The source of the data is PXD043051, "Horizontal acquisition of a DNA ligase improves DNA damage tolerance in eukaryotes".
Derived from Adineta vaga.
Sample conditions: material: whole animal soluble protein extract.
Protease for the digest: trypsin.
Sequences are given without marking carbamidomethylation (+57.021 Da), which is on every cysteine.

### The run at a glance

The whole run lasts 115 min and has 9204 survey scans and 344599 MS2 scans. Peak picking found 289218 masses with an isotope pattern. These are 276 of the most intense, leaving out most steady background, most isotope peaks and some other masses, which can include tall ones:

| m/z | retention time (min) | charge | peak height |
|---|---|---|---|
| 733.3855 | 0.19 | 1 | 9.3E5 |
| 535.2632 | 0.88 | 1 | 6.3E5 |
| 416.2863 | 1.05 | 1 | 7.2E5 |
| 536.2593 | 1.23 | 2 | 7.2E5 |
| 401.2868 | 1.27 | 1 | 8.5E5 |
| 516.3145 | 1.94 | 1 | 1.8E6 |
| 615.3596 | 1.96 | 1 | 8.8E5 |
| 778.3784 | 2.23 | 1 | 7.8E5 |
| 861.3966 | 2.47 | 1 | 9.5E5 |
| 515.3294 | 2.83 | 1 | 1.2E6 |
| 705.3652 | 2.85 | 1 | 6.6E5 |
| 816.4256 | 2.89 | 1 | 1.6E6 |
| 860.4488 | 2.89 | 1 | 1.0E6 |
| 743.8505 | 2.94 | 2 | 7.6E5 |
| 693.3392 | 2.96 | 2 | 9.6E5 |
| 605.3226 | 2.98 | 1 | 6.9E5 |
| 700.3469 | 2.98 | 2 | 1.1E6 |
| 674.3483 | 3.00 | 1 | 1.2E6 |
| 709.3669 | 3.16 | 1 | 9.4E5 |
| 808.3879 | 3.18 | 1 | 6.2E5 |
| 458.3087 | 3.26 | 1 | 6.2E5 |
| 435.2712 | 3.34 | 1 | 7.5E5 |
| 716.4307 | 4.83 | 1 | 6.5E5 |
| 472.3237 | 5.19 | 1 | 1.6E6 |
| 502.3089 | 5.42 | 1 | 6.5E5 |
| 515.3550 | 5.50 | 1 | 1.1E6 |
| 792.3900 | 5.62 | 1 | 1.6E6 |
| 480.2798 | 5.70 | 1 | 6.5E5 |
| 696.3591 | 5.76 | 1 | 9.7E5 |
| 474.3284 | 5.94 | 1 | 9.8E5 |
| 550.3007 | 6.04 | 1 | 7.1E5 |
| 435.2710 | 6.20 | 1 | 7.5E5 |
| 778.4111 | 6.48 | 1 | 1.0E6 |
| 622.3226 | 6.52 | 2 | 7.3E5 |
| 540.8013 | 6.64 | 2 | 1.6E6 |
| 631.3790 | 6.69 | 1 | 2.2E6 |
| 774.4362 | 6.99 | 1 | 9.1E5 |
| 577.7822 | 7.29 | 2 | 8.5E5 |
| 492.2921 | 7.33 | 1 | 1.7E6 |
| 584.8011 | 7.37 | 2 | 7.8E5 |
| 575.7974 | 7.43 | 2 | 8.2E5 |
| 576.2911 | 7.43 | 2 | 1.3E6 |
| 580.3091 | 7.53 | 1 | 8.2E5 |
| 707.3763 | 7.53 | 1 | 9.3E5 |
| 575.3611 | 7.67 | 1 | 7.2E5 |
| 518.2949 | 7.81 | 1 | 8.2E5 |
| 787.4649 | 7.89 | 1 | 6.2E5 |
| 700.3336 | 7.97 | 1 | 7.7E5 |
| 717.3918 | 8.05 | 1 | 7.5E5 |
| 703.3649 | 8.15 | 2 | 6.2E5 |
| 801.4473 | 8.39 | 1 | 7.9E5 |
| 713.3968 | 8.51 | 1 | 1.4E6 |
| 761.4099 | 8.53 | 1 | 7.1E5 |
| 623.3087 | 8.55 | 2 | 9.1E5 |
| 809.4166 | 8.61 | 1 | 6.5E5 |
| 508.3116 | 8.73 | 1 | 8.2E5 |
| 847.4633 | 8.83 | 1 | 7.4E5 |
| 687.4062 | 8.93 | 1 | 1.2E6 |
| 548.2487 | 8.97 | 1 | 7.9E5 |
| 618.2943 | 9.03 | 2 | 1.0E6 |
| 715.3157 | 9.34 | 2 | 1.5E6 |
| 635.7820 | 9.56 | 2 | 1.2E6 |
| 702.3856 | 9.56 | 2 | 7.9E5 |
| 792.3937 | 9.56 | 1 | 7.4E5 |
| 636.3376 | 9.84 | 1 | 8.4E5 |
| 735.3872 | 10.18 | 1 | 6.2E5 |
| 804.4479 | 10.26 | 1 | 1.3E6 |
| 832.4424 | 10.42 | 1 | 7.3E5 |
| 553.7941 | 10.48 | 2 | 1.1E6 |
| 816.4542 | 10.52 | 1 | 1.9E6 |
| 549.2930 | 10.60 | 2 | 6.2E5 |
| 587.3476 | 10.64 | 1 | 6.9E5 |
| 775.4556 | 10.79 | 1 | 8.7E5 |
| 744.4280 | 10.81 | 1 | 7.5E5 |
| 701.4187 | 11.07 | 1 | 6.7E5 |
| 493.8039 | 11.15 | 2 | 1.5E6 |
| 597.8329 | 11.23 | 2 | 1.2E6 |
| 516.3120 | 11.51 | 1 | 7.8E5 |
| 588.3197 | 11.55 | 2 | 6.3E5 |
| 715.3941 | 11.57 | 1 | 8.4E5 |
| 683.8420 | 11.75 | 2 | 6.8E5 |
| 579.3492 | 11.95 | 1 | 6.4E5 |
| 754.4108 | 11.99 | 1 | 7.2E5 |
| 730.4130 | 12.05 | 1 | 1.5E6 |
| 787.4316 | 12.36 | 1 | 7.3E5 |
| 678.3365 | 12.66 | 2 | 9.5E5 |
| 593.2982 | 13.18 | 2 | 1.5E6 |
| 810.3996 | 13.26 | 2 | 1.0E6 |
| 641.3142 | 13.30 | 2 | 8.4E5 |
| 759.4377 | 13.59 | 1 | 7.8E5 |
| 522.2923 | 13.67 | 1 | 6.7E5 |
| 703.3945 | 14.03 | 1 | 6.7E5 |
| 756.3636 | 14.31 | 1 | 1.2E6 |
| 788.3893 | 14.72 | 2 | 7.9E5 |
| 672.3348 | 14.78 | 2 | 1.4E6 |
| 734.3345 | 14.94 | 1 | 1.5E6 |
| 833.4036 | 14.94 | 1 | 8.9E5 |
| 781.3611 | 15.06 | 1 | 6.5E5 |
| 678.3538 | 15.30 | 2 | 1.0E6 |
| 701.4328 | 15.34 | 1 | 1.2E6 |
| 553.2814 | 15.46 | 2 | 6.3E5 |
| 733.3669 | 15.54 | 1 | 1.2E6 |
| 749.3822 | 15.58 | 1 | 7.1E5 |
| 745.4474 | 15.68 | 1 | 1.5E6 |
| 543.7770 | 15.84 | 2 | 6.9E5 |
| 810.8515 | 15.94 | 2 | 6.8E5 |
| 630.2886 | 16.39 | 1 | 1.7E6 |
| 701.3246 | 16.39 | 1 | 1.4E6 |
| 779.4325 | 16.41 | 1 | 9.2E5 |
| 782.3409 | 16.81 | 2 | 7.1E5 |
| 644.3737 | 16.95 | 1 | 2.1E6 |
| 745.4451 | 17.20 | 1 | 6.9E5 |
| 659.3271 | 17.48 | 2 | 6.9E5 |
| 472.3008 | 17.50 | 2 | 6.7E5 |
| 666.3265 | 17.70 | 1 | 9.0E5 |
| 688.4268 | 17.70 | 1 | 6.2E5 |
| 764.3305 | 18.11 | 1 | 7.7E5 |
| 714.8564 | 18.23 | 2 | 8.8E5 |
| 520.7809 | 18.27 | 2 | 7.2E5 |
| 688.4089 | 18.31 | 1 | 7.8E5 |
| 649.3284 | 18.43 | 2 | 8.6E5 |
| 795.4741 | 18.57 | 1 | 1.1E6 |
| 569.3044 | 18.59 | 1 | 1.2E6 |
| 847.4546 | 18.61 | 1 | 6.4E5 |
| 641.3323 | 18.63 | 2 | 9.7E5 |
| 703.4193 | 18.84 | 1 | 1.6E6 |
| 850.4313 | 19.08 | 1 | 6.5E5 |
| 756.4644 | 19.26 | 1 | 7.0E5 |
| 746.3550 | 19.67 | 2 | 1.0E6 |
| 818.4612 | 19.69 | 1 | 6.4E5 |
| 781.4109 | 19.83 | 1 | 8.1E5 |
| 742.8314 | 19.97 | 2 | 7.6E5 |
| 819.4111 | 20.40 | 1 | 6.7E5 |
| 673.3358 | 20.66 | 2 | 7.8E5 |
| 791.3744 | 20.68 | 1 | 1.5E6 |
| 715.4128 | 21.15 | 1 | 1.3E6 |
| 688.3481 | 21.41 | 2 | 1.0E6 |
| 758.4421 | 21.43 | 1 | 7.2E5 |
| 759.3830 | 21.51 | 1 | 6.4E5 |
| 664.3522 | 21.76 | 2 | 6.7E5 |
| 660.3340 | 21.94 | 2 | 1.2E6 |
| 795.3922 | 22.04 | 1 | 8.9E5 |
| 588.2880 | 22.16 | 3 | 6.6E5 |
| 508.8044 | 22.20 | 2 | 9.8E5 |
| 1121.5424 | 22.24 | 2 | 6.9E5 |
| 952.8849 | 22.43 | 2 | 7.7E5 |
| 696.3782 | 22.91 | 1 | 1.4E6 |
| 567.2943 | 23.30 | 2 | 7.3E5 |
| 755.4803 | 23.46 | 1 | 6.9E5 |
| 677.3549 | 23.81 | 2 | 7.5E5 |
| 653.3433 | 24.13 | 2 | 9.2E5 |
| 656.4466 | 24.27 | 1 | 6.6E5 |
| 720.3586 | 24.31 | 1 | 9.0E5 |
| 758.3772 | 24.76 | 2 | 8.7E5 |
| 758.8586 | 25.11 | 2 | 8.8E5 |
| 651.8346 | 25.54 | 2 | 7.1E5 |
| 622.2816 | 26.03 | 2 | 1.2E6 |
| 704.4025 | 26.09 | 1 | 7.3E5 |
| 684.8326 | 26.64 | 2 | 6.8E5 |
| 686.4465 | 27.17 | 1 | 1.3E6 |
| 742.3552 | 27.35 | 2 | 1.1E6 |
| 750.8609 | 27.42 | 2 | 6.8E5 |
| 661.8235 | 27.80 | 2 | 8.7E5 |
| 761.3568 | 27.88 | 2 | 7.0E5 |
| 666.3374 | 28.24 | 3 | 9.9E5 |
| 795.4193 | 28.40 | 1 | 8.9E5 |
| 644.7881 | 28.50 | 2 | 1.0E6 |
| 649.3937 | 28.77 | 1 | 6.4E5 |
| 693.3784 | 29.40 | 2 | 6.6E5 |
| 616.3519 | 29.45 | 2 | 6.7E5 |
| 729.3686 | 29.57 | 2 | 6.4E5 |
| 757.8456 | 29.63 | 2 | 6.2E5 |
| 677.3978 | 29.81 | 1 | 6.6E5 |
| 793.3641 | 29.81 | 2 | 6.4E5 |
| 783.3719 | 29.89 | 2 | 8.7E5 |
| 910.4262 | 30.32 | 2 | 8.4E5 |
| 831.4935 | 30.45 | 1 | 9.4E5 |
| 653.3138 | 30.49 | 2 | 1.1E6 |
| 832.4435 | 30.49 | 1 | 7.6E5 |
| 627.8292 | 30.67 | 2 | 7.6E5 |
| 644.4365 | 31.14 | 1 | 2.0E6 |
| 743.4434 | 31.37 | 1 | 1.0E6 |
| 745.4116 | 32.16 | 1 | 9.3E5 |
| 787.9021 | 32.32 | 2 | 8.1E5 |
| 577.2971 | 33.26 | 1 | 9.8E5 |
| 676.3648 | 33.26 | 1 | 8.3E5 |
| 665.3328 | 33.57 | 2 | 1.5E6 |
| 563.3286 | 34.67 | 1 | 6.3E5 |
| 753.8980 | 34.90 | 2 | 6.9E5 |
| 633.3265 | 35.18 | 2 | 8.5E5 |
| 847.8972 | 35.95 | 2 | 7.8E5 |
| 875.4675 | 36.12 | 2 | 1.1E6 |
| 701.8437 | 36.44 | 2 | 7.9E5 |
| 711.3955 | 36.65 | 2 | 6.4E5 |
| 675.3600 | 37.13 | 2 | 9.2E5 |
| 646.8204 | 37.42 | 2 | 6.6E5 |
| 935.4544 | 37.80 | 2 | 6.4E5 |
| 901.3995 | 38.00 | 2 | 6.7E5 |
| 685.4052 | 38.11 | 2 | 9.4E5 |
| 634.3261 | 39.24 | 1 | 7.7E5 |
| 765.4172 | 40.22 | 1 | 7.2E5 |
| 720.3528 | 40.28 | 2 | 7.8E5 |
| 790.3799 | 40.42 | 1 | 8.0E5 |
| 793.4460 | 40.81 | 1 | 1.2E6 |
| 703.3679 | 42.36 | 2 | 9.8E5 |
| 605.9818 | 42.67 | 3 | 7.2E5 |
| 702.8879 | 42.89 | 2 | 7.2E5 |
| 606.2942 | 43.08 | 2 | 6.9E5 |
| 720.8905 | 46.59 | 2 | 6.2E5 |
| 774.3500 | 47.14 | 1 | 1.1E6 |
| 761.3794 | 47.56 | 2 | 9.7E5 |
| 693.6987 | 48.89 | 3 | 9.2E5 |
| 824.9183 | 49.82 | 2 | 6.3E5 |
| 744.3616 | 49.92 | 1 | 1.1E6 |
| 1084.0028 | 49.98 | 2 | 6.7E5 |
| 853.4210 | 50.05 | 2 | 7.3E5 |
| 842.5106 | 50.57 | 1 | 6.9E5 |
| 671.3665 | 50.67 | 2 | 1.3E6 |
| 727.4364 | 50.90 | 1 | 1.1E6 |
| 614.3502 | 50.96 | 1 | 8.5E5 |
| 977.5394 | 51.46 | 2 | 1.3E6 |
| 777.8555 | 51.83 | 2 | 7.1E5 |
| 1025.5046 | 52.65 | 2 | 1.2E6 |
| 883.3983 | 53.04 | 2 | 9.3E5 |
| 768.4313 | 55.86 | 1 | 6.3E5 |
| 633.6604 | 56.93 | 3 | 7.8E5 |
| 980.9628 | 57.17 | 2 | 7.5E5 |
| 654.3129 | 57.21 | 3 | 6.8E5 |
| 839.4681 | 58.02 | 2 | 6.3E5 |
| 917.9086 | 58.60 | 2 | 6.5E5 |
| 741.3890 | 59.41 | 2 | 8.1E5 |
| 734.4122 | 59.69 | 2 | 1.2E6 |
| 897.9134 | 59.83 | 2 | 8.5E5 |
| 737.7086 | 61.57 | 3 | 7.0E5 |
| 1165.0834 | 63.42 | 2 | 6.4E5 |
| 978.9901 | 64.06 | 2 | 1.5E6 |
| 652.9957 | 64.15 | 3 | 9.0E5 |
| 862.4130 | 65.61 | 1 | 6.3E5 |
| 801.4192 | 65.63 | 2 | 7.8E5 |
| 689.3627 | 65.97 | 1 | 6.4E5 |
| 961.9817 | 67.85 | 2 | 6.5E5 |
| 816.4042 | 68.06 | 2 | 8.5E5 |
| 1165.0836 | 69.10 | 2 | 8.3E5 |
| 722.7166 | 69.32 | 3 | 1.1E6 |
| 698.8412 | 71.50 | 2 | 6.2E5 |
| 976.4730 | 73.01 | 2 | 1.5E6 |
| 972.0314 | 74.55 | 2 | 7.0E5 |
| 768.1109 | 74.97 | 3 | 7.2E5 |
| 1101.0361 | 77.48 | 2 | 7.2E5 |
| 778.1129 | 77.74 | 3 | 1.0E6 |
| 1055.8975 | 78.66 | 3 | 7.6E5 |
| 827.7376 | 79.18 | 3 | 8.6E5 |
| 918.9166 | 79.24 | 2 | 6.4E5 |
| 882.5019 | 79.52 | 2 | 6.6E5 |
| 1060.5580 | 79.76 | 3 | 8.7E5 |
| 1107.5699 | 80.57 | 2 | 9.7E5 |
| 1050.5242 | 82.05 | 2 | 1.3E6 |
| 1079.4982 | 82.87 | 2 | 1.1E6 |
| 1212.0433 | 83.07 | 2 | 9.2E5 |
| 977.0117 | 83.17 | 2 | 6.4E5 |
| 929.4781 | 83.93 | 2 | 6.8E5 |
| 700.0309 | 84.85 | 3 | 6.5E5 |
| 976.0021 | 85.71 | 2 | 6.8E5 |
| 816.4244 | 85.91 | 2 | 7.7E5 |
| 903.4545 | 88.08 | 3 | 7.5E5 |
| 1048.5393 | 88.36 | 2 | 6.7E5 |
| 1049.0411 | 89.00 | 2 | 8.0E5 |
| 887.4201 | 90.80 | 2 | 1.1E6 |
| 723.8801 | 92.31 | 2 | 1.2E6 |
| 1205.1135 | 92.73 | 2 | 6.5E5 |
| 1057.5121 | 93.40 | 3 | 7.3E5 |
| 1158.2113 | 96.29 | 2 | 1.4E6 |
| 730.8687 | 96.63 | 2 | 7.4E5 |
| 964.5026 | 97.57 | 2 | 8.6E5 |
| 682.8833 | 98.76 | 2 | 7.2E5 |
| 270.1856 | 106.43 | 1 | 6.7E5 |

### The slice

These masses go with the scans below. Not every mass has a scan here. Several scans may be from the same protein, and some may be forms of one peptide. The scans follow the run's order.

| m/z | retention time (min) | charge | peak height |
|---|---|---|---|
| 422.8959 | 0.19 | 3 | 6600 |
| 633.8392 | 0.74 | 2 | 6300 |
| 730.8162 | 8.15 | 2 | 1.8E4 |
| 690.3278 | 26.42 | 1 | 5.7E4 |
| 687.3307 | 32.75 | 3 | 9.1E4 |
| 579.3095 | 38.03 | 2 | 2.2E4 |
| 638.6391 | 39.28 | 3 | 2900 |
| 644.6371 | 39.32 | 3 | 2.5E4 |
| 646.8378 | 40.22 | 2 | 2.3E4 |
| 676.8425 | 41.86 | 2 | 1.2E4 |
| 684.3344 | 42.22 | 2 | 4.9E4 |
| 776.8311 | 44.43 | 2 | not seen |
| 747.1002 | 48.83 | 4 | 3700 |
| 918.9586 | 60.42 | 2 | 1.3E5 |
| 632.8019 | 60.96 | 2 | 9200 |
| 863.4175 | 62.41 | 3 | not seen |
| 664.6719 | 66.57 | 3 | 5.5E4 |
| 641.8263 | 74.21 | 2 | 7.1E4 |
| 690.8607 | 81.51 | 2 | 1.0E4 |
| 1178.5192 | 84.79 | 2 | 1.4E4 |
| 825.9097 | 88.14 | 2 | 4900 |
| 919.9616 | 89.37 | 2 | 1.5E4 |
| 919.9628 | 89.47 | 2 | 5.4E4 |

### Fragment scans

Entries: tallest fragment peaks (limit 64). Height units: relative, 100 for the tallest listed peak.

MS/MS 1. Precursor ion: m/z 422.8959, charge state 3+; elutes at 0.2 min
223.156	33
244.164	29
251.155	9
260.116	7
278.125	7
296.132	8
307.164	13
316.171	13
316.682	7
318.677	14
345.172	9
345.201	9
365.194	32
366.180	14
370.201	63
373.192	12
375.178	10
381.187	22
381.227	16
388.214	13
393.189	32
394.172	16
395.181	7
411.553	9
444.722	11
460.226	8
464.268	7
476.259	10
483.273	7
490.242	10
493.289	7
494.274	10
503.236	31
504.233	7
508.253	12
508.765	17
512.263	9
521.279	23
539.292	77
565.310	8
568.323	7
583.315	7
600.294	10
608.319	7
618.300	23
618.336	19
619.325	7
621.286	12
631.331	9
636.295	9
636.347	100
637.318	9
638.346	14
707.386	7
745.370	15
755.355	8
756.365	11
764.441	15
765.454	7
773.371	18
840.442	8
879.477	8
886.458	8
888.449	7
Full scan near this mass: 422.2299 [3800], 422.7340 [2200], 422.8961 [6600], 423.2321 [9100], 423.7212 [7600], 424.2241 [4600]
Proposed sequence: HIHDKPGTHPK - high
Protein: Uncharacterized protein (BJG266_LOCUS28612, A0A815VA01, Adineta steineri)
What each peak is: y2 244.164, y3 381.227, y5 539.292, y6 636.347, y6 2+ 318.677, y7 764.441, y8 879.477, y9 2+ 508.765, y10 2+ 565.310, b2 251.155, b3 388.214, b4 503.236, b5 631.331, b5 2+ 316.171, b8 886.458, b9 2+ 512.263, y4-H2O 464.268, y5-H2O 521.279, y6-H2O 618.336, y6-NH3 619.325, b3-H2O 370.201, b5-H2O 2+ 307.164, a2 223.156, int IHD 366.180, int HDK 381.187, int PGTH 393.189, int PGTHP 490.242, int IHDK 494.274

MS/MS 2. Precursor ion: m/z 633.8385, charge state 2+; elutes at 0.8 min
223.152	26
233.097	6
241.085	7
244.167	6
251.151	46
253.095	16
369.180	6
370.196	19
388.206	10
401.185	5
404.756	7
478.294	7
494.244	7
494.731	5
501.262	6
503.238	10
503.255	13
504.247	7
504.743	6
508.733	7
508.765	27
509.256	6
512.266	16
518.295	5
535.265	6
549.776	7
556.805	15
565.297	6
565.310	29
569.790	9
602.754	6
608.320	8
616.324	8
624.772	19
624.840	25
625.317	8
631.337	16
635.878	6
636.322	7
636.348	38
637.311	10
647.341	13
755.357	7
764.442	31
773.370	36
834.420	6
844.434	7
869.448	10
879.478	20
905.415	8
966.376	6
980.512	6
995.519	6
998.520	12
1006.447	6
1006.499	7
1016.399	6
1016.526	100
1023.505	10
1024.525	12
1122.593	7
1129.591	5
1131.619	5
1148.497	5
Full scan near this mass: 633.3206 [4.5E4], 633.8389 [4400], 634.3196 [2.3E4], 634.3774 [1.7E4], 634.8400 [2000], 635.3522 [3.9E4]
The same neutral mass as scan 1, in a different charge state. The peaks in common include scan 1's b5, b9 2+, y2, y6, y7, y8, y9 2+ and y10 2+.
Proposed sequence: HIHDKPGTHPK - high
Protein: Uncharacterized protein (BJG266_LOCUS28612, A0A815VA01, Adineta steineri)
What each peak is: y2 244.167, y6 636.348, y7 764.442, y8 879.478, y9 1016.526, y9 2+ 508.765, y10 1129.591, y10 2+ 565.310, b2 251.151, b3 388.206, b4 503.238, b5 631.337, b9 1023.505, b9 2+ 512.266, y9-H2O 998.520, y10-NH3 2+ 556.805, b3-H2O 370.196, b9-NH3 1006.499, b9-H2O 2+ 503.255, a2 223.152, a9 995.519, precursor-H2O 2+ 624.840, precursor-NH3 2+ 625.317, int HD 253.095

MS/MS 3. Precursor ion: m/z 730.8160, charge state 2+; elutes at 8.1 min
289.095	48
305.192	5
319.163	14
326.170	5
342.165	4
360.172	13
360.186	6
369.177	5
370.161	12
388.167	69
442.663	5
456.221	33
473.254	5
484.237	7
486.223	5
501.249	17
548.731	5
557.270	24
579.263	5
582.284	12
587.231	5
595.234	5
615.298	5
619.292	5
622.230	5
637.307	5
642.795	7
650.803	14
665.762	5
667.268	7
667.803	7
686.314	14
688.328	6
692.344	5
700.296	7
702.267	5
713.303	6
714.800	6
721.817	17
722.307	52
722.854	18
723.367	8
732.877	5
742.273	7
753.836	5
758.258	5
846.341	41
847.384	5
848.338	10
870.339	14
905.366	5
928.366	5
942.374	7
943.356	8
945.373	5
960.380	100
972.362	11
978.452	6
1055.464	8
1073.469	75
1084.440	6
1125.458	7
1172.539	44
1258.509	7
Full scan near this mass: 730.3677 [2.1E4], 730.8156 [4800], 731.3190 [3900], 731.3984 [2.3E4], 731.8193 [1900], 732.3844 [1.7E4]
Proposed sequence: CQVINCETHDGK - high
Protein: Endonuclease/exonuclease/phosphatase domain-containing protein (IZO911_LOCUS30068, A0A814YDQ6, Adineta steineri)
What each peak is: y3 319.163, y4 456.221, y5 557.270, y6 686.314, y7 846.341, y8 960.380, y9 1073.469, y10 1172.539, y11 2+ 650.803, b2 289.095, b3 388.167, b4 501.249, b5 615.298, y8-H2O 942.374, y8-NH3 943.356, y9-H2O 1055.464, b3-H2O 370.161, b9-NH3 1125.458, a3 360.172, a4 473.254, precursor-H2O 2+ 721.817, precursor-NH3 2+ 722.307

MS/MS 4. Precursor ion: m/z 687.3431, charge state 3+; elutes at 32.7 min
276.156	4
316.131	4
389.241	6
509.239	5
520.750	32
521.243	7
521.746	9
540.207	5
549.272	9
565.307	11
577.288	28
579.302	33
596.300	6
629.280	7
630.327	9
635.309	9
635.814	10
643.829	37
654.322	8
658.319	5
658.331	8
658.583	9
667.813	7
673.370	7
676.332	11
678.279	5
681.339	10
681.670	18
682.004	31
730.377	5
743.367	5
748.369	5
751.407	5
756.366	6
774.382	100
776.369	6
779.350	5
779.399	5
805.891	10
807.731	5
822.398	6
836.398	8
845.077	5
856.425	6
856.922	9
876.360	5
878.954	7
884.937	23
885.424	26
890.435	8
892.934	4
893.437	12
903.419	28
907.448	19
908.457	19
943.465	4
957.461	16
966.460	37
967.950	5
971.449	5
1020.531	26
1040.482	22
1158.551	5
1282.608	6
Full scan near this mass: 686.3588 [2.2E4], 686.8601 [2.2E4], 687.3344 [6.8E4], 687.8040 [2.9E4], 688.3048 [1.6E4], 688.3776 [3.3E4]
Proposed sequence: KYGTQSIEIHEPQCLEK - high
Protein: C2HC/C3H-type domain-containing protein (XAT740_LOCUS52355, A0A816DIS0, Adineta ricciae)
What each peak is: y2 276.156, y3 389.241, y4 549.272, y6 774.382, y7 903.419, y8 1040.482, y8 2+ 520.750, y9 2+ 577.288, y10 1282.608, y13 2+ 805.891, y14 2+ 856.425, y15 2+ 884.937, y16 2+ 966.460, b8 907.448, b9 1020.531, b10 2+ 579.302, b11 2+ 643.829, b13 2+ 756.366, b14 2+ 836.398, b15 2+ 892.934, b16 2+ 957.461, y7-H2O 885.424, b8-NH3 890.435, b11-NH3 2+ 635.309, precursor-H2O 3+ 681.339, precursor-NH3 3+ 681.670, int EIHE 509.239, b11-NH3 2+ iso1 635.814, precursor-NH3 3+ iso1 682.004, y14 2+ iso1 856.922, b8 iso1 908.457

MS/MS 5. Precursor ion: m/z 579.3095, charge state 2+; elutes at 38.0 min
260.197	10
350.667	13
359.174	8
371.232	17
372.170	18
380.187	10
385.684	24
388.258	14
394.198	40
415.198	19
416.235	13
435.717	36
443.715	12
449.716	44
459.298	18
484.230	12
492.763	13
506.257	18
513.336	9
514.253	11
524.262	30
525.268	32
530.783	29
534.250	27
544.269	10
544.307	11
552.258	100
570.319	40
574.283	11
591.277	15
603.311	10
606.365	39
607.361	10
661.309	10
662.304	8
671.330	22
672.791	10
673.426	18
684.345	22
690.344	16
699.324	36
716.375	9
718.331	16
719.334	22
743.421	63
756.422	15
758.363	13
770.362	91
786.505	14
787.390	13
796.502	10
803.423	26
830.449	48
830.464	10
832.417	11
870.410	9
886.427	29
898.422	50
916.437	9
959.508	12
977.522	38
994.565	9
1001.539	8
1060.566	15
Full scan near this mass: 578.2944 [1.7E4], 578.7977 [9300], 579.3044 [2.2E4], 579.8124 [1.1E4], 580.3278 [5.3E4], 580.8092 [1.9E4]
Proposed sequence: unidentified

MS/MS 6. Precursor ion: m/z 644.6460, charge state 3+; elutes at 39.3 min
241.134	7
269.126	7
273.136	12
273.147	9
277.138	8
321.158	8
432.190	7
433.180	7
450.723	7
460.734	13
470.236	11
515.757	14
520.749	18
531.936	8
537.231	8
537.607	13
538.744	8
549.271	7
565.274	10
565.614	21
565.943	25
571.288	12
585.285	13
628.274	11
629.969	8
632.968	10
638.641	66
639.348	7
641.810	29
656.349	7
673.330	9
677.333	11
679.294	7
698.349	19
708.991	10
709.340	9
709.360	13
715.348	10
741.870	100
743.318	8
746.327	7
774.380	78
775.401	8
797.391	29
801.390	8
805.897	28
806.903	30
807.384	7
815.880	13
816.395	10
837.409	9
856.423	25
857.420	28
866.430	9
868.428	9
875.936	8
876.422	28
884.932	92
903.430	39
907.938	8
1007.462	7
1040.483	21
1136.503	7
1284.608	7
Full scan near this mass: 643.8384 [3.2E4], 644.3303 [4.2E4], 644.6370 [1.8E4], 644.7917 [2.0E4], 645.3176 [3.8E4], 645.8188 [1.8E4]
Against scan 4, this peptide measures about 128.09 Da lighter. Shared peaks include scan 4's y4, y6, y7, y8, y8 2+, y13 2+, y14 2+ and y15 2+.
Proposed sequence: YGTQSIEIHEPQCLEK - high
Protein: C2HC/C3H-type domain-containing protein (XAT740_LOCUS52355, A0A816DIS0, Adineta ricciae)
What each peak is: y4 549.271, y5 677.333, y6 774.380, y7 903.430, y8 1040.483, y8 2+ 520.749, y10 2+ 641.810, y11 2+ 698.349, y12 2+ 741.870, y13 2+ 805.897, y14 2+ 856.423, y14 3+ 571.288, y15 2+ 884.932, b5 537.231, y13-NH3 2+ 797.391, y15-H2O 2+ 875.936, y15-NH3 2+ 876.422, b4-H2O 432.190, precursor-H2O 3+ 638.641, int PQCLE 628.274

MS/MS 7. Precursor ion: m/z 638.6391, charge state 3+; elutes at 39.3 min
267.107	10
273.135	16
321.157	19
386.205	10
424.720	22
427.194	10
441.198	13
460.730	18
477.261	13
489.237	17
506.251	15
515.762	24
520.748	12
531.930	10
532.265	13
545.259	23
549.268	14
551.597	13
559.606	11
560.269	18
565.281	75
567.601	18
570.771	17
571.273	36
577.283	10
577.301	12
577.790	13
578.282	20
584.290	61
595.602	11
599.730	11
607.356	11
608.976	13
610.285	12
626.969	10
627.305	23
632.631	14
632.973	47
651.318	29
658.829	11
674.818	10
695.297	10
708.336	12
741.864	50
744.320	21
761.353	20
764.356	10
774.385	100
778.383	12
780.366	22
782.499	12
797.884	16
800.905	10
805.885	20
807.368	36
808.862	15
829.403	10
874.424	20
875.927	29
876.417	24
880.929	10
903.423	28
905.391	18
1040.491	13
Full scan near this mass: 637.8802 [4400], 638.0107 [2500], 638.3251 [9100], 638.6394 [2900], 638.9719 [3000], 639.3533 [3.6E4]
Against scan 6, the neutral mass is about 18.02 Da lighter. The peaks in common include that scan's y4, y6, y7, y8, y8 2+, y12 2+ and y13 2+. Shifted by that mass, divided by the ion's charge: that scan's y14 3+ to 565.281, y15 2+ to 875.927.
Proposed sequence: YGT(-h2o)QSIEIHEPQCLEK - fairly high
Protein: C2HC/C3H-type domain-containing protein (XAT740_LOCUS52355, A0A816DIS0, Adineta ricciae)
What each peak is: y4 549.268, y6 774.385, y7 903.423, y8 1040.491, y8 2+ 520.748, y9 2+ 577.283, y12 2+ 741.864, y13 2+ 805.885, y14 3+ 565.281, y15 2+ 875.927, y15 3+ 584.290, b7 761.353, b8 874.424, b9 2+ 506.251, b10 2+ 570.771, b7-NH3 744.320, b11-H2O 2+ 610.285, b12-NH3 2+ 674.818, precursor-H2O 3+ 632.631, precursor-NH3 3+ 632.973, y9 2+ iso1 577.790

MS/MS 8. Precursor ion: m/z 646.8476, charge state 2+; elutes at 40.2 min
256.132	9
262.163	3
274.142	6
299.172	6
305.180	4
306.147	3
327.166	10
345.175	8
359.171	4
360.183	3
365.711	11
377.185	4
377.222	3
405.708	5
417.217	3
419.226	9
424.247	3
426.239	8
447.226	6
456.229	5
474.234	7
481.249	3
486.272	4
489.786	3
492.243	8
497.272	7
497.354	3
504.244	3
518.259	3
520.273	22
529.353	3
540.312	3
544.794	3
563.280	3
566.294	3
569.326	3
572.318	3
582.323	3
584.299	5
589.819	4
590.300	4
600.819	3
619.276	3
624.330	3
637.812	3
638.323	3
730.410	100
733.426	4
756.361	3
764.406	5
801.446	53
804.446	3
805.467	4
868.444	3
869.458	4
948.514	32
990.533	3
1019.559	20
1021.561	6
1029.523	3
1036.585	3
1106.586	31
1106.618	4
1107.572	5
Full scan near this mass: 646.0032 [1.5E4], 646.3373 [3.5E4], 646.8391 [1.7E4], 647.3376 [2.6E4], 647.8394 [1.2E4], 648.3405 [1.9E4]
Proposed sequence: SVSAFAPITNASK - high
Protein: S-formylglutathione hydrolase (XAT740_LOCUS4891, A0A813VM48, Adineta ricciae)
What each peak is: y3 305.180, y4 419.226, y5 520.273, y7 730.410, y7 2+ 365.711, y8 801.446, y9 948.514, y10 1019.559, y11 1106.586, b3 274.142, b4 345.175, b5 492.243, b6 563.280, y11-H2O 2+ 544.794, b3-H2O 256.132, b4-H2O 327.166, b5-H2O 474.234, precursor-NH3 2+ 638.323, int SAF 306.147, int SAFA 377.185, int PITNA 497.272

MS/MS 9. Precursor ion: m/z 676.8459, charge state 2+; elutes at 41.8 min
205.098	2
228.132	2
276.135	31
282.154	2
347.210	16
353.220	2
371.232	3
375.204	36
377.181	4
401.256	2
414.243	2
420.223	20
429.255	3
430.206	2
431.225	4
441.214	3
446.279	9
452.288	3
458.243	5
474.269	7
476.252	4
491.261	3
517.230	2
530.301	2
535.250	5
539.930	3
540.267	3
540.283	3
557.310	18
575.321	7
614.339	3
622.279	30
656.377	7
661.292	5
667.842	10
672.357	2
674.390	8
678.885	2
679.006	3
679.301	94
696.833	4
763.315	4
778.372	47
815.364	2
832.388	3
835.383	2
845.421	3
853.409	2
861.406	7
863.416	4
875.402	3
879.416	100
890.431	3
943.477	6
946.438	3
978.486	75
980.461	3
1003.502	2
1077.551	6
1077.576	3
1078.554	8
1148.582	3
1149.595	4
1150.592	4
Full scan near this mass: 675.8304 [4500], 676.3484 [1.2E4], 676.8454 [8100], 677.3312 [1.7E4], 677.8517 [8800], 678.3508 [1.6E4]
Proposed sequence: GFAVVTVGSDASSR - high
Protein: Cleavage and polyadenylation specificity factor subunit 6 (XAT740_LOCUS17029, A0A814M9H6, Adineta ricciae)
What each peak is: y4 420.223, y5 535.250, y6 622.279, y7 679.301, y8 778.372, y9 879.416, y10 978.486, y11 1077.551, y12 1148.582, b2 205.098, b3 276.135, b4 375.204, b5 474.269, b6 575.321, b7 674.390, y5-H2O 517.230, y7-H2O 661.292, y9-H2O 861.406, b6-H2O 557.310, b7-H2O 656.377, a4 347.210, a5 446.279, precursor-H2O 2+ 667.842, int AVVT 371.232, y11 iso1 1078.554, y12 iso1 1149.595, y12 iso2 1150.592

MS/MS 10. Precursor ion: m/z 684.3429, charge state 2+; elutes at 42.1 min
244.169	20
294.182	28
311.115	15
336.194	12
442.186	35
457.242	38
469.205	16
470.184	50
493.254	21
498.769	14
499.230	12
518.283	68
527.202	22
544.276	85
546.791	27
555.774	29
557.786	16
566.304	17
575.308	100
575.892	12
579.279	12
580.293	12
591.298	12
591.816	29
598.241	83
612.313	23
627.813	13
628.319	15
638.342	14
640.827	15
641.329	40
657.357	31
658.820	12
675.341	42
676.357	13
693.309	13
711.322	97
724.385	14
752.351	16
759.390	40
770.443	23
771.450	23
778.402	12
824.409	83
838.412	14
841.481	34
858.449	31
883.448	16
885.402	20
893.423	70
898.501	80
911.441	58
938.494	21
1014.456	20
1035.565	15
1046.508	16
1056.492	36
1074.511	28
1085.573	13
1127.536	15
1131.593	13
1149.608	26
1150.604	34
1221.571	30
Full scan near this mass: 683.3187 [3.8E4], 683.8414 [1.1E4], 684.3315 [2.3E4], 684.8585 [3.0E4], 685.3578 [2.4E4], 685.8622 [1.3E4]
Proposed sequence: SMGGHGALISYFK - high
Protein: S-formylglutathione hydrolase (XAT740_LOCUS4891, A0A813VM48, Adineta ricciae)
What each peak is: y2 294.182, y3 457.242, y4 544.276, y5 657.357, y6 770.443, y7 841.481, y8 898.501, y9 1035.565, y9 2+ 518.283, y10 2+ 546.791, y11 1149.608, y11 2+ 575.308, y12 2+ 640.827, b5 470.184, b6 527.202, b7 598.241, b8 711.322, b9 824.409, b10 911.441, b11 1074.511, b12 1221.571, y11-H2O 1131.593, y11-H2O 2+ 566.304, b8-H2O 693.309, b10-H2O 893.423, b11-H2O 1056.492, a5 442.186, a10 883.448, a11 1046.508, precursor-H2O 2+ 675.341, y11 iso1 1150.604

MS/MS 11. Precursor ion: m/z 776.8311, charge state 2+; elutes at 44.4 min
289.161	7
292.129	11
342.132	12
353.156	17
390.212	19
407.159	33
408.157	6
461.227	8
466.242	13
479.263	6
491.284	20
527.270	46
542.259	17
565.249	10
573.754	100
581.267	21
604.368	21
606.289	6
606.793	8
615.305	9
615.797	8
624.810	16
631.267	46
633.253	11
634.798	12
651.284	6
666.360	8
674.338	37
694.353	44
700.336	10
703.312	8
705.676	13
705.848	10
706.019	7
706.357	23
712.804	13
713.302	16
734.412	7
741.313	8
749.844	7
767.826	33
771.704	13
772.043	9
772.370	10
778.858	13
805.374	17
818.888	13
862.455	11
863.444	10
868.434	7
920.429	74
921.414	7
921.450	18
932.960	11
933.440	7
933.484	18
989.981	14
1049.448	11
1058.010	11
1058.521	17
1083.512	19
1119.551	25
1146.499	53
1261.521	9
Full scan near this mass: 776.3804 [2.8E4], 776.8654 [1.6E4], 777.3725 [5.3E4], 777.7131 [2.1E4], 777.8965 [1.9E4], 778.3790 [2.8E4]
Proposed sequence: AGYDPEDMFHTNR - high
Protein: a variant or close relative of LsmAD domain-containing protein (XAT740_LOCUS37843, A0A815QY30, Adineta ricciae)
What each peak is: y2 289.161, y3 390.212, y4 527.270, y5 674.338, y6 805.374, y8 1049.448, y9 1146.499, y9 2+ 573.754, y10 1261.521, y10 2+ 631.267, y11 2+ 712.804, y12 2+ 741.313, b3 292.129, b4 407.159, b6 633.253, y9-NH3 2+ 565.249, precursor-H2O 2+ 767.826, int DPE 342.132, int HTN 353.156, y11 2+ iso1 713.302

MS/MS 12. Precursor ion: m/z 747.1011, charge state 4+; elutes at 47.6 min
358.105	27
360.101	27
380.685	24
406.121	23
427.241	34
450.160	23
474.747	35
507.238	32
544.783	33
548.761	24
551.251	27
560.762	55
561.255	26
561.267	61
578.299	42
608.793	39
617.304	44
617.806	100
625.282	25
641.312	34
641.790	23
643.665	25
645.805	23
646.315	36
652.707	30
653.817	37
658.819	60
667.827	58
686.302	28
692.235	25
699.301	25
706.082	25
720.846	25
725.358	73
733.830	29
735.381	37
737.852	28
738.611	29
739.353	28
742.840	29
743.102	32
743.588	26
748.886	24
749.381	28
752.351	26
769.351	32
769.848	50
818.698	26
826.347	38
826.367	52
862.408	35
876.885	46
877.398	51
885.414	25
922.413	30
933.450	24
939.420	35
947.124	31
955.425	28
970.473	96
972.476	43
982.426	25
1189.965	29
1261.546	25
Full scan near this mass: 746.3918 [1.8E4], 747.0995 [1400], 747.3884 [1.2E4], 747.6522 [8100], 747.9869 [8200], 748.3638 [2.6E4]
Proposed sequence: FGLHVHEQGDLTNACQSTGAHFNPYGK - fairly high
Protein: Superoxide dismutase [Cu-Zn] (EDS130_LOCUS2780, A0A813PUV3, Adineta ricciae)
What each peak is: y5 578.299, y6 725.358, y7 862.408, y8 933.450, y12 2+ 653.817, y13 2+ 733.830, y14 2+ 769.351, y15 2+ 826.367, y15 3+ 551.251, y16 2+ 876.885, b8 2+ 474.747, b10 2+ 560.762, b11 2+ 617.304, b12 2+ 667.827, b14 3+ 507.238, b23 2+ 1261.546, y5-NH3 561.267, y18-NH3 2+ 982.426, b11-NH3 2+ 608.793, b12-H2O 2+ 658.819, b17-NH3 2+ 939.420, precursor-NH3 4+ 742.840, y14 2+ iso1 769.848

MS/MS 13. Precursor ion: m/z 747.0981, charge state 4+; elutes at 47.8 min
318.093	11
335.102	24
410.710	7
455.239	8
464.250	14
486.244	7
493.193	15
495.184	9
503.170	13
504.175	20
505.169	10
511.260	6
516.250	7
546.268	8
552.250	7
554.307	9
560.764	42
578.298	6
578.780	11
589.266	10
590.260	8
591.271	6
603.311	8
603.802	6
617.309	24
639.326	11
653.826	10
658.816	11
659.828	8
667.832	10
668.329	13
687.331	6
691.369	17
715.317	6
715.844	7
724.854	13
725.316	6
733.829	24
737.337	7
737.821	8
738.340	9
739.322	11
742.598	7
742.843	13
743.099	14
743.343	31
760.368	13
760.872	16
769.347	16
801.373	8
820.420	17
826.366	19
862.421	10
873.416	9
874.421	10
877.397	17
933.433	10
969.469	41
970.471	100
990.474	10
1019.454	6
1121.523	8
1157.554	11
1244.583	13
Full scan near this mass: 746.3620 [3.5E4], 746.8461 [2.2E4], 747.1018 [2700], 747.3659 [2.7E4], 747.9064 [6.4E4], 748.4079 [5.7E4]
Same precursor as scan 12 and at about the same time. The peaks in common include scan 12's b10 2+, b11 2+, b12 2+, y5, y7, y13 2+, y14 2+ and y15 2+.
Proposed sequence: FGLHVHEQGDLTNACQSTGAHFNPYGK - high
Protein: Superoxide dismutase [Cu-Zn] (EDS130_LOCUS2780, A0A813PUV3, Adineta ricciae)
What each peak is: y4 464.250, y5 578.298, y7 862.421, y9 990.474, y10 2+ 546.268, y13 2+ 733.829, y14 2+ 769.347, y15 2+ 826.366, y17 2+ 933.433, y19 2+ 1019.454, b4 455.239, b5 554.307, b6 691.369, b7 820.420, b7 2+ 410.710, b10 2+ 560.764, b11 2+ 617.309, b12 2+ 667.832, b13 2+ 724.854, b14 2+ 760.368, y13-NH3 2+ 725.316, b10-NH3 2+ 552.250, b12-H2O 2+ 658.816, b13-H2O 2+ 715.844, precursor-H2O 4+ 742.598, precursor-NH3 4+ 742.843, b12 2+ iso1 668.329, precursor-NH3 4+ iso1 743.099, precursor-NH3 4+ iso2 743.343, b14 2+ iso1 760.872

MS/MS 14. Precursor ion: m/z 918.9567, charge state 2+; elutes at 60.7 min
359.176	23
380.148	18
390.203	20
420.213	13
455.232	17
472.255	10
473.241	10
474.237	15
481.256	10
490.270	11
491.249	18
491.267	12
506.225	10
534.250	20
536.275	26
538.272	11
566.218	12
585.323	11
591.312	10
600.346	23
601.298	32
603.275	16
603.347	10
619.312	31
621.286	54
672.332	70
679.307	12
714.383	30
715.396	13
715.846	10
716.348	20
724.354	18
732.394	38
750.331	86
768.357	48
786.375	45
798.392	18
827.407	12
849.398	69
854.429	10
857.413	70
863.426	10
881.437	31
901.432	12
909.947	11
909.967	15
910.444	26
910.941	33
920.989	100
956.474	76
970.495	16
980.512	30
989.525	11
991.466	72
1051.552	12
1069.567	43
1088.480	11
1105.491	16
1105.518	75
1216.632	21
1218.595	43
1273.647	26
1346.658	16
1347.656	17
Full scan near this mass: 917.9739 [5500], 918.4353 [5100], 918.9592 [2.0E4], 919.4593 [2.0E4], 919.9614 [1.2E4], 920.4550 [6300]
Proposed sequence: LASEYGFIVANPDTSPR - fairly high
Protein: S-formylglutathione hydrolase (XAT740_LOCUS4891, A0A813VM48, Adineta ricciae)
What each peak is: y6 672.332, y7 786.375, y8 857.413, y9 956.474, y10 1069.567, y11 1216.632, y12 1273.647, b6 621.286, b7 768.357, b8 881.437, b9 980.512, b10 1051.552, b6-H2O 603.275, b8-H2O 863.426, precursor-H2O 2+ 909.947, precursor-NH3 2+ 910.444, int SEY 380.148, precursor-NH3 2+ iso1 910.941

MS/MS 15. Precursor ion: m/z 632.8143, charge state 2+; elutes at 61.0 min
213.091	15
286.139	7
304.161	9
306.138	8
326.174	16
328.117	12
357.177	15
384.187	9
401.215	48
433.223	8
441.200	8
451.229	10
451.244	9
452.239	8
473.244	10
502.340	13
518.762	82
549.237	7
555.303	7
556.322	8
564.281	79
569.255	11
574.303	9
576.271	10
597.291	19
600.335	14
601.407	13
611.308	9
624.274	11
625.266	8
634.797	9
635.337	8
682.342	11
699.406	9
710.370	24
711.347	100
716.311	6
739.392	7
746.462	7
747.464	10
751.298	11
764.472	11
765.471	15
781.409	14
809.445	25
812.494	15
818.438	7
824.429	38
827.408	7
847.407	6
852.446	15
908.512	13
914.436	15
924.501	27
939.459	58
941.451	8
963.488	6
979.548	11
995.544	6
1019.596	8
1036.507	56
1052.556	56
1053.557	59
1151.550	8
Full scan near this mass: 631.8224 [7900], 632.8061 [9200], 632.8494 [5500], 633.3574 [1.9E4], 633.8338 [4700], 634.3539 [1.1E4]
Proposed sequence: IDPDLFYPER - high
Protein: Cytochrome P450 (XAT740_LOCUS48061, A0A816B0Z0, Adineta ricciae)
What each peak is: y2 304.161, y3 401.215, y4 564.281, y5 711.347, y6 824.429, y7 939.459, y8 1036.507, y8 2+ 518.762, y9 1151.550, y9 2+ 576.271, b3 326.174, b4 441.200, y3-NH3 384.187, int DPD 328.117

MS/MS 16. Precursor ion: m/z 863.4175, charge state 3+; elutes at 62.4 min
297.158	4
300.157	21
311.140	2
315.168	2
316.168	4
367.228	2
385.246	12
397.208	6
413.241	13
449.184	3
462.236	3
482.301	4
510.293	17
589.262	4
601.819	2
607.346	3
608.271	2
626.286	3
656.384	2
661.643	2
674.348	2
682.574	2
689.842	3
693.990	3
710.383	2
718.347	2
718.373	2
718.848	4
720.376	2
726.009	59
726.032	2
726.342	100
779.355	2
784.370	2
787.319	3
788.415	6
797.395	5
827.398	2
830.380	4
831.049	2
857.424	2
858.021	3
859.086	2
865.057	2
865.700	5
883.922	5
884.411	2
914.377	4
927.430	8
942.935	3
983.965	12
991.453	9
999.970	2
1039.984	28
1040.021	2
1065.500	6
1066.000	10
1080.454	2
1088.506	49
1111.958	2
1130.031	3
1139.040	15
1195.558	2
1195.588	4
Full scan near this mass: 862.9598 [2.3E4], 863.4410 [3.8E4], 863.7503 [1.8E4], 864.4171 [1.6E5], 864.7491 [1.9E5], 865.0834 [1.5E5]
Proposed sequence: LADLPPPPVSVNPDYVQCPHCGR - fairly high
Protein: C2HC/C3H-type domain-containing protein (XAT740_LOCUS52355, A0A816DIS0, Adineta ricciae)
What each peak is: y5 626.286, y7 914.377, y16 2+ 942.935, y17 2+ 991.453, y18 2+ 1039.984, y19 2+ 1088.506, b3 300.157, b4 413.241, b5 510.293, b6 607.346, y7-NH3 2+ 449.184, a4 385.246, a5 482.301, precursor-H2O 3+ 857.424, int ADLP 397.208

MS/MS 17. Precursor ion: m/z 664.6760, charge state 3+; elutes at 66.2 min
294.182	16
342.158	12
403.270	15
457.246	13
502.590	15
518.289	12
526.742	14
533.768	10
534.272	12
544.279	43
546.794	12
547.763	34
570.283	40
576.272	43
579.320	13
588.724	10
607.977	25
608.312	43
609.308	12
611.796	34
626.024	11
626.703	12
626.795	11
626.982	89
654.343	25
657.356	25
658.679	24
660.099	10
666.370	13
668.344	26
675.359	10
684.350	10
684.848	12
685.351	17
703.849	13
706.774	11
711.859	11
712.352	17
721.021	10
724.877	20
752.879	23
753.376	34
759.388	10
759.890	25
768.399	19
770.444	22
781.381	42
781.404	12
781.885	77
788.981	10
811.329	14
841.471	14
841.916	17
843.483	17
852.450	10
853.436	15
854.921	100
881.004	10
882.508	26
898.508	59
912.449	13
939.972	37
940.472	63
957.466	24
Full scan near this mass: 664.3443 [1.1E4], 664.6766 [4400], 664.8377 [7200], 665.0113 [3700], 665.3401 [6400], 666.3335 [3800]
Against scan 10, this peptide measures about 624.33 Da heavier. The peaks in common include that scan's y3, y4, y5, y6, y7, y8, y9 2+ and y10 2+.
Proposed sequence: IGIFGHSMGGHGALISYFK - high
Protein: S-formylglutathione hydrolase (XAT740_LOCUS4891, A0A813VM48, Adineta ricciae)
What each peak is: y2 294.182, y3 457.246, y4 544.279, y5 657.356, y6 770.444, y7 841.471, y8 898.508, y9 2+ 518.289, y10 2+ 546.794, y13 2+ 684.350, y14 2+ 752.879, y15 2+ 781.381, y16 2+ 854.921, y16 3+ 570.283, y17 3+ 607.977, y18 2+ 939.972, y18 3+ 626.982, b10 957.466, b11 2+ 547.763, b12 2+ 576.272, b13 2+ 611.796, b14 2+ 668.344, b15 2+ 724.877, b16 2+ 768.399, b16-H2O 2+ 759.388, precursor-H2O 3+ 658.679, int FGH 342.158, y17 3+ iso1 608.312, y13 2+ iso1 684.848, y13 2+ iso2 685.351, y14 2+ iso1 753.376, y15 2+ iso1 781.885, y18 2+ iso1 940.472

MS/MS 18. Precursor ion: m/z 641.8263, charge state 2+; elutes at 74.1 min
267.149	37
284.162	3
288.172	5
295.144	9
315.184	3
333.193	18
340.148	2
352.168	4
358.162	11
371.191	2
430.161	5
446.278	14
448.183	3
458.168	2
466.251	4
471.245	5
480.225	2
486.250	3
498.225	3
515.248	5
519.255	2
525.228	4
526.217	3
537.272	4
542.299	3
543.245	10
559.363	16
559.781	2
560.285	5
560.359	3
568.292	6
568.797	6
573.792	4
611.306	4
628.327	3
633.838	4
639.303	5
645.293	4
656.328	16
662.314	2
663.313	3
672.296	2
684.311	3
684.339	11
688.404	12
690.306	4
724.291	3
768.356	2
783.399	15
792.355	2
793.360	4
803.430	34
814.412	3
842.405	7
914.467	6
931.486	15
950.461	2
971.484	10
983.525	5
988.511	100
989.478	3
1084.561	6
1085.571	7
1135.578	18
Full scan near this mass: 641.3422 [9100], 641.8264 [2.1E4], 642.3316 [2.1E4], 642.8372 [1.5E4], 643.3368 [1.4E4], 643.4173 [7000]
Proposed sequence: FFGQDELLWK - high
Protein: S-formylglutathione hydrolase (XAT740_LOCUS4891, A0A813VM48, Adineta ricciae)
What each peak is: y2 333.193, y3 446.278, y4 559.363, y5 688.404, y6 803.430, y7 931.486, y7 2+ 466.251, y8 988.511, y9 1135.578, y9 2+ 568.292, b2 295.144, b3 352.168, b4 480.225, b6 724.291, b8 950.461, y2-H2O 315.184, y7-NH3 914.467, y8-NH3 971.484, y8-NH3 2+ 486.250, y9-NH3 2+ 559.781, a2 267.149, int DEL-H2O 340.148, int DEL 358.162, int GQDE 430.161, int FGQD 448.183, int DELL 471.245, int ELLW 542.299, y9 2+ iso1 568.797

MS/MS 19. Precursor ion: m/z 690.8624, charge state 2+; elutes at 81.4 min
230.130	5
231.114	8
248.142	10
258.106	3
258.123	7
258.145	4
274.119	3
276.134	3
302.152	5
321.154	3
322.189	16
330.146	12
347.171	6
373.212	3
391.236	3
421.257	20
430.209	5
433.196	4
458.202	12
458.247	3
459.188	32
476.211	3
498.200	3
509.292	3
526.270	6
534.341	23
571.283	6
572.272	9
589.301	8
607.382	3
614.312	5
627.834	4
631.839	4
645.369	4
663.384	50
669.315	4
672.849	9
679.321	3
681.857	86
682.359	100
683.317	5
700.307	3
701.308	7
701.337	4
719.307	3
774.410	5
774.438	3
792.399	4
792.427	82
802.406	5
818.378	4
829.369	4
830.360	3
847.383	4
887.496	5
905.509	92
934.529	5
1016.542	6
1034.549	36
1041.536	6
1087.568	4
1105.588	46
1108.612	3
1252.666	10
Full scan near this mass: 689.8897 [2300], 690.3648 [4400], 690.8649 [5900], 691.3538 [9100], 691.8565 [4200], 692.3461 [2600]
Proposed sequence: QFAQ(deam)LEELVFR - high
Protein: Endonuclease/exonuclease/phosphatase domain-containing protein (IZO911_LOCUS30068, A0A814YDQ6, Adineta steineri)
What each peak is: y2 322.189, y3 421.257, y4 534.341, y5 663.384, y6 792.427, y7 905.509, y8 1034.549, y9 1105.588, y10 1252.666, b2 276.134, b3 347.171, b4 476.211, b5 589.301, b7 847.383, y5-H2O 645.369, y6-H2O 774.410, y7-H2O 887.496, y8-H2O 1016.542, y9-H2O 1087.568, b2-H2O 258.123, b3-NH3 330.146, b4-H2O 458.202, b4-NH3 459.188, b5-H2O 571.283, b5-NH3 572.272, b6-NH3 701.308, b7-H2O 829.369, b7-NH3 830.360, b9-H2O 1041.536, a2 248.142, precursor-H2O 2+ 681.857, precursor-NH3 2+ 682.359

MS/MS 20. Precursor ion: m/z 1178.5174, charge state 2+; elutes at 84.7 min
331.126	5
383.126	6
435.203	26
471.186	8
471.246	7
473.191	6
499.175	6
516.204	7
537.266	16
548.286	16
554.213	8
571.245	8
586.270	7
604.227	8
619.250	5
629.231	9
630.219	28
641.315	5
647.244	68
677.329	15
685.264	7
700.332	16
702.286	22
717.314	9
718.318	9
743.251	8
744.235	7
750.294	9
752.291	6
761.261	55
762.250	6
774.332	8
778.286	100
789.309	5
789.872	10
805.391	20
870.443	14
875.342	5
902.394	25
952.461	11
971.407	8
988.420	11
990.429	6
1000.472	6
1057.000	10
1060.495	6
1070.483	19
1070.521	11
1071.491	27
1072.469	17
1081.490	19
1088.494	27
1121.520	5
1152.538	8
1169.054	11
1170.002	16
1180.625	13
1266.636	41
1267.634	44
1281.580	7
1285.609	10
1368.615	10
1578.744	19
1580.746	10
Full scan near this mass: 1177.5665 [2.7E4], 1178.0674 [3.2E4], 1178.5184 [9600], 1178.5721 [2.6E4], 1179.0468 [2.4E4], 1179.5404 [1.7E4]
Proposed sequence: GADASASM(ox)APISEAEFQEIMER - fairly high
Protein: Cleavage and polyadenylation specificity factor subunit 6 (XAT740_LOCUS17029, A0A814M9H6, Adineta ricciae)
What each peak is: y3 435.203, y4 548.286, y5 677.329, y6 805.391, y7 952.461, y8 1081.490, y9 1152.538, y10 1281.580, y11 1368.615, y13 1578.744, y13 2+ 789.872, y19 2+ 1057.000, b6 473.191, b10 875.342, precursor-NH3 2+ 1170.002

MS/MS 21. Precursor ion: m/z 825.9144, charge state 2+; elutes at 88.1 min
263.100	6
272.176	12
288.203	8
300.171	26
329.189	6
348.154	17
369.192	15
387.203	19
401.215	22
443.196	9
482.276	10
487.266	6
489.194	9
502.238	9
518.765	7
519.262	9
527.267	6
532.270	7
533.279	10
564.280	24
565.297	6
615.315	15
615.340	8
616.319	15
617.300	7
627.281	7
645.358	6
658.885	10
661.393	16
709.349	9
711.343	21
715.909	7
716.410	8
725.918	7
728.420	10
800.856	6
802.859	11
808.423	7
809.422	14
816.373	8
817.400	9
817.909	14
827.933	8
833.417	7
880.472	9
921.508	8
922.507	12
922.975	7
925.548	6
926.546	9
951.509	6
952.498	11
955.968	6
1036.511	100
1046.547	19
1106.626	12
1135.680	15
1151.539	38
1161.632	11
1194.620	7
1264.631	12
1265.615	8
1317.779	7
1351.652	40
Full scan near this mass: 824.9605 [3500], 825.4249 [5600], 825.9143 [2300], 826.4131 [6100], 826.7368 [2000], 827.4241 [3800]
Relative to scan 15, the neutral mass is about 386.20 Da heavier. Shared peaks include scan 15's y3, y4, y5, y8, y8 2+ and y9.
Proposed sequence: LWSIDPDLFYPER - high
Protein: Cytochrome P450 (XAT740_LOCUS48061, A0A816B0Z0, Adineta ricciae)
What each peak is: y3 401.215, y4 564.280, y5 711.343, y8 1036.511, y8 2+ 518.765, y9 1151.539, y10 1264.631, y11 1351.652, b2 300.171, b3 387.203, b5 615.315, b3-H2O 369.192, b4-H2O 482.276, a2 272.176, precursor-NH3 2+ 817.400, precursor-NH3 2+ iso1 817.909

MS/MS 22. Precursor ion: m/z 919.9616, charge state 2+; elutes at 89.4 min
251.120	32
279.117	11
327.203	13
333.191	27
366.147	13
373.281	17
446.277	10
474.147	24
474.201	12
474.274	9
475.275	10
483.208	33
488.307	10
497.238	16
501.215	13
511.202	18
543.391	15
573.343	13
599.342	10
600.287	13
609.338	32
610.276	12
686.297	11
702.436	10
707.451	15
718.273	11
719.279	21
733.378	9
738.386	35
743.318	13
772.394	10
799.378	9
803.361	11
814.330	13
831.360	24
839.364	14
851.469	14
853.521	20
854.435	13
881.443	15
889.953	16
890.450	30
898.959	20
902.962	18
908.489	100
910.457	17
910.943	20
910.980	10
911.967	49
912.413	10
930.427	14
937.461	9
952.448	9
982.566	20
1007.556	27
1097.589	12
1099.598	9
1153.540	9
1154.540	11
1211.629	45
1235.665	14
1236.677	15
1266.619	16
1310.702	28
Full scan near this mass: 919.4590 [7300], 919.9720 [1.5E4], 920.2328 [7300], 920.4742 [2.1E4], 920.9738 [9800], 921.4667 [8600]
Proposed sequence: MFSYVNDEFYGLLIK - high
Protein: a variant or close relative of S-formylglutathione hydrolase (XAT740_LOCUS4891, A0A813VM48, Adineta ricciae)
What each peak is: y3 373.281, y5 543.391, y7 853.521, y8 982.566, y9 1097.589, y10 1211.629, y11 1310.702, y14 2+ 854.435, b2 279.117, b3 366.147, y13-NH3 2+ 772.394, b4-H2O 511.202, b5-H2O 610.276, a2 251.120, int FSYV 497.238
Looks chimeric with: LMNDEDLVGIEYLWK, 2+, precursor 919.46. Ions: y2 333.191, y3 446.277, b4 474.201, y4 609.338, b6 718.273, y5 738.386, b7 831.360, y6 851.469, y7 908.489, b8 930.427, y8 1007.556, y10 1235.665

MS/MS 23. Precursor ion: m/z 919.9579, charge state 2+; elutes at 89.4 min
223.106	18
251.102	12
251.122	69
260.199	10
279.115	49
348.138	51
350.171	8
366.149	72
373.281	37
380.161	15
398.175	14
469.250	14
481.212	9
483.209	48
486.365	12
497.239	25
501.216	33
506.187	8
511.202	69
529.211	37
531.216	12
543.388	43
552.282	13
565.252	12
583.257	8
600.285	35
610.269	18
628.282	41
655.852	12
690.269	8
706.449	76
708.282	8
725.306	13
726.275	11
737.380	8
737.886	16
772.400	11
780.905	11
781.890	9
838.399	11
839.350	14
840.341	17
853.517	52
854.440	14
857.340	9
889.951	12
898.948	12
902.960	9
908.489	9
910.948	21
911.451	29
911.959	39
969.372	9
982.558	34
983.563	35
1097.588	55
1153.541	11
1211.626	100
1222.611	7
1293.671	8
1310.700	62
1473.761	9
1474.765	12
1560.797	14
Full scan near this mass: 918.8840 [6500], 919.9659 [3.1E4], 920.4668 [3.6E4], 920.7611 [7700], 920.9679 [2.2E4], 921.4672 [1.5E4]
Same precursor as scan 22 and at about the same time. Shared peaks include scan 22's y3, y5, y7, y8, y9, y10, y11 and y14 2+.
Proposed sequence: MFSYVNDEFYGLLIK - high
Protein: a variant or close relative of S-formylglutathione hydrolase (XAT740_LOCUS4891, A0A813VM48, Adineta ricciae)
What each peak is: y2 260.199, y3 373.281, y4 486.365, y5 543.388, y6 706.449, y7 853.517, y8 982.558, y9 1097.588, y10 1211.626, y11 1310.700, y11 2+ 655.852, y12 1473.761, y12 2+ 737.380, y13 1560.797, y13 2+ 780.905, y14 2+ 854.440, b2 279.115, b3 366.149, b4 529.211, b5 628.282, b7 857.340, y11-NH3 1293.671, b3-H2O 348.138, b4-H2O 511.202, b5-H2O 610.269, b6-NH3 725.306, b7-H2O 839.350, b8-NH3 969.372, a2 251.122, a4 501.216, a5 600.285, precursor-H2O 2+ 910.948, precursor-NH3 2+ 911.451, int SY-CO 223.106, int SY 251.102, int SYV 350.171, int FSYV 497.239, int NDEF 506.187, precursor-NH3 2+ iso1 911.959, y8 iso1 983.563, y12 iso1 1474.765

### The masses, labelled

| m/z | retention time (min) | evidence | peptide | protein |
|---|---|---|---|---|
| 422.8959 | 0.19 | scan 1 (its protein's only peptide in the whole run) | HIHDKPGTHPK | Uncharacterized protein (A0A815VA01) (rests on one peptide) |
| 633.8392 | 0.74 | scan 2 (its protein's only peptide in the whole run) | HIHDKPGTHPK | Uncharacterized protein (A0A815VA01) (rests on one peptide) |
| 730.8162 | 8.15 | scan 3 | CQVINCETHDGK | Endonuclease/exonuclease/phosphatase domain-containing protein (A0A814YDQ6) |
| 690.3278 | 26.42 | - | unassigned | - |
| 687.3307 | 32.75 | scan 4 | KYGTQSIEIHEPQCLEK | C2HC/C3H-type domain-containing protein (A0A816DIS0) |
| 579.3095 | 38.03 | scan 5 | unassigned | - |
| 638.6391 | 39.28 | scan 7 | YGT(-h2o)QSIEIHEPQCLEK | C2HC/C3H-type domain-containing protein (A0A816DIS0) |
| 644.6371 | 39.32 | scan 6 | YGTQSIEIHEPQCLEK | C2HC/C3H-type domain-containing protein (A0A816DIS0) |
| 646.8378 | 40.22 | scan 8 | SVSAFAPITNASK | S-formylglutathione hydrolase (A0A813VM48) |
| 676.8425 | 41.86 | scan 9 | GFAVVTVGSDASSR | Cleavage and polyadenylation specificity factor subunit 6 (A0A814M9H6) |
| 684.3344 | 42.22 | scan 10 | SMGGHGALISYFK | S-formylglutathione hydrolase (A0A813VM48) |
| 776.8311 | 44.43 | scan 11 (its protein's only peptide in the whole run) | AGYDPEDMFHTNR | a variant or close relative of LsmAD domain-containing protein (A0A815QY30) (rests on one peptide) |
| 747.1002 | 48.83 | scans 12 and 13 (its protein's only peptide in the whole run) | FGLHVHEQGDLTNACQSTGAHFNPYGK | Superoxide dismutase [Cu-Zn] (A0A813PUV3) (rests on one peptide) |
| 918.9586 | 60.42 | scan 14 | LASEYGFIVANPDTSPR | S-formylglutathione hydrolase (A0A813VM48) |
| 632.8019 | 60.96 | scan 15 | IDPDLFYPER | Cytochrome P450 (A0A816B0Z0) |
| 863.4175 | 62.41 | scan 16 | LADLPPPPVSVNPDYVQCPHCGR | C2HC/C3H-type domain-containing protein (A0A816DIS0) |
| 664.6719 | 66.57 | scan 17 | IGIFGHSMGGHGALISYFK | S-formylglutathione hydrolase (A0A813VM48) |
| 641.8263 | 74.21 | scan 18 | FFGQDELLWK | S-formylglutathione hydrolase (A0A813VM48) |
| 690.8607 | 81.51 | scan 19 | QFAQ(deam)LEELVFR | Endonuclease/exonuclease/phosphatase domain-containing protein (A0A814YDQ6) |
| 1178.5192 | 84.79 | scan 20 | GADASASM(ox)APISEAEFQEIMER | Cleavage and polyadenylation specificity factor subunit 6 (A0A814M9H6) |
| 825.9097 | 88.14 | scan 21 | LWSIDPDLFYPER | Cytochrome P450 (A0A816B0Z0) |
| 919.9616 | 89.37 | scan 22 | MFSYVNDEFYGLLIK | a variant or close relative of S-formylglutathione hydrolase (A0A813VM48) |
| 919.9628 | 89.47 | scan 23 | MFSYVNDEFYGLLIK | a variant or close relative of S-formylglutathione hydrolase (A0A813VM48) |

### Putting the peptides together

- Scans 3 and 19: 2 peptides of Endonuclease/exonuclease/phosphatase domain-containing protein (IZO911_LOCUS30068, A0A814YDQ6, Adineta steineri). These scans cover residues 42-53 and 70-80 of its 178 residues.
- Scans 4, 6, 7 and 16: 3 peptides of C2HC/C3H-type domain-containing protein (XAT740_LOCUS52355, A0A816DIS0, Adineta ricciae). These scans cover residues 107-123 and 350-372 of its 472 residues.
- Scans 8, 10, 14, 17, 18, 22 and 23: 6 peptides of S-formylglutathione hydrolase (XAT740_LOCUS4891, A0A813VM48, Adineta ricciae) or of its close relatives.
- Scans 9 and 20: 2 peptides of Cleavage and polyadenylation specificity factor subunit 6 (XAT740_LOCUS17029, A0A814M9H6, Adineta ricciae). These scans cover residues 150-163 and 366-387 of its 501 residues.
- Scans 15 and 21: 2 peptides of Cytochrome P450 (XAT740_LOCUS48061, A0A816B0Z0, Adineta ricciae). These scans cover residues 414-426 of its 503 residues.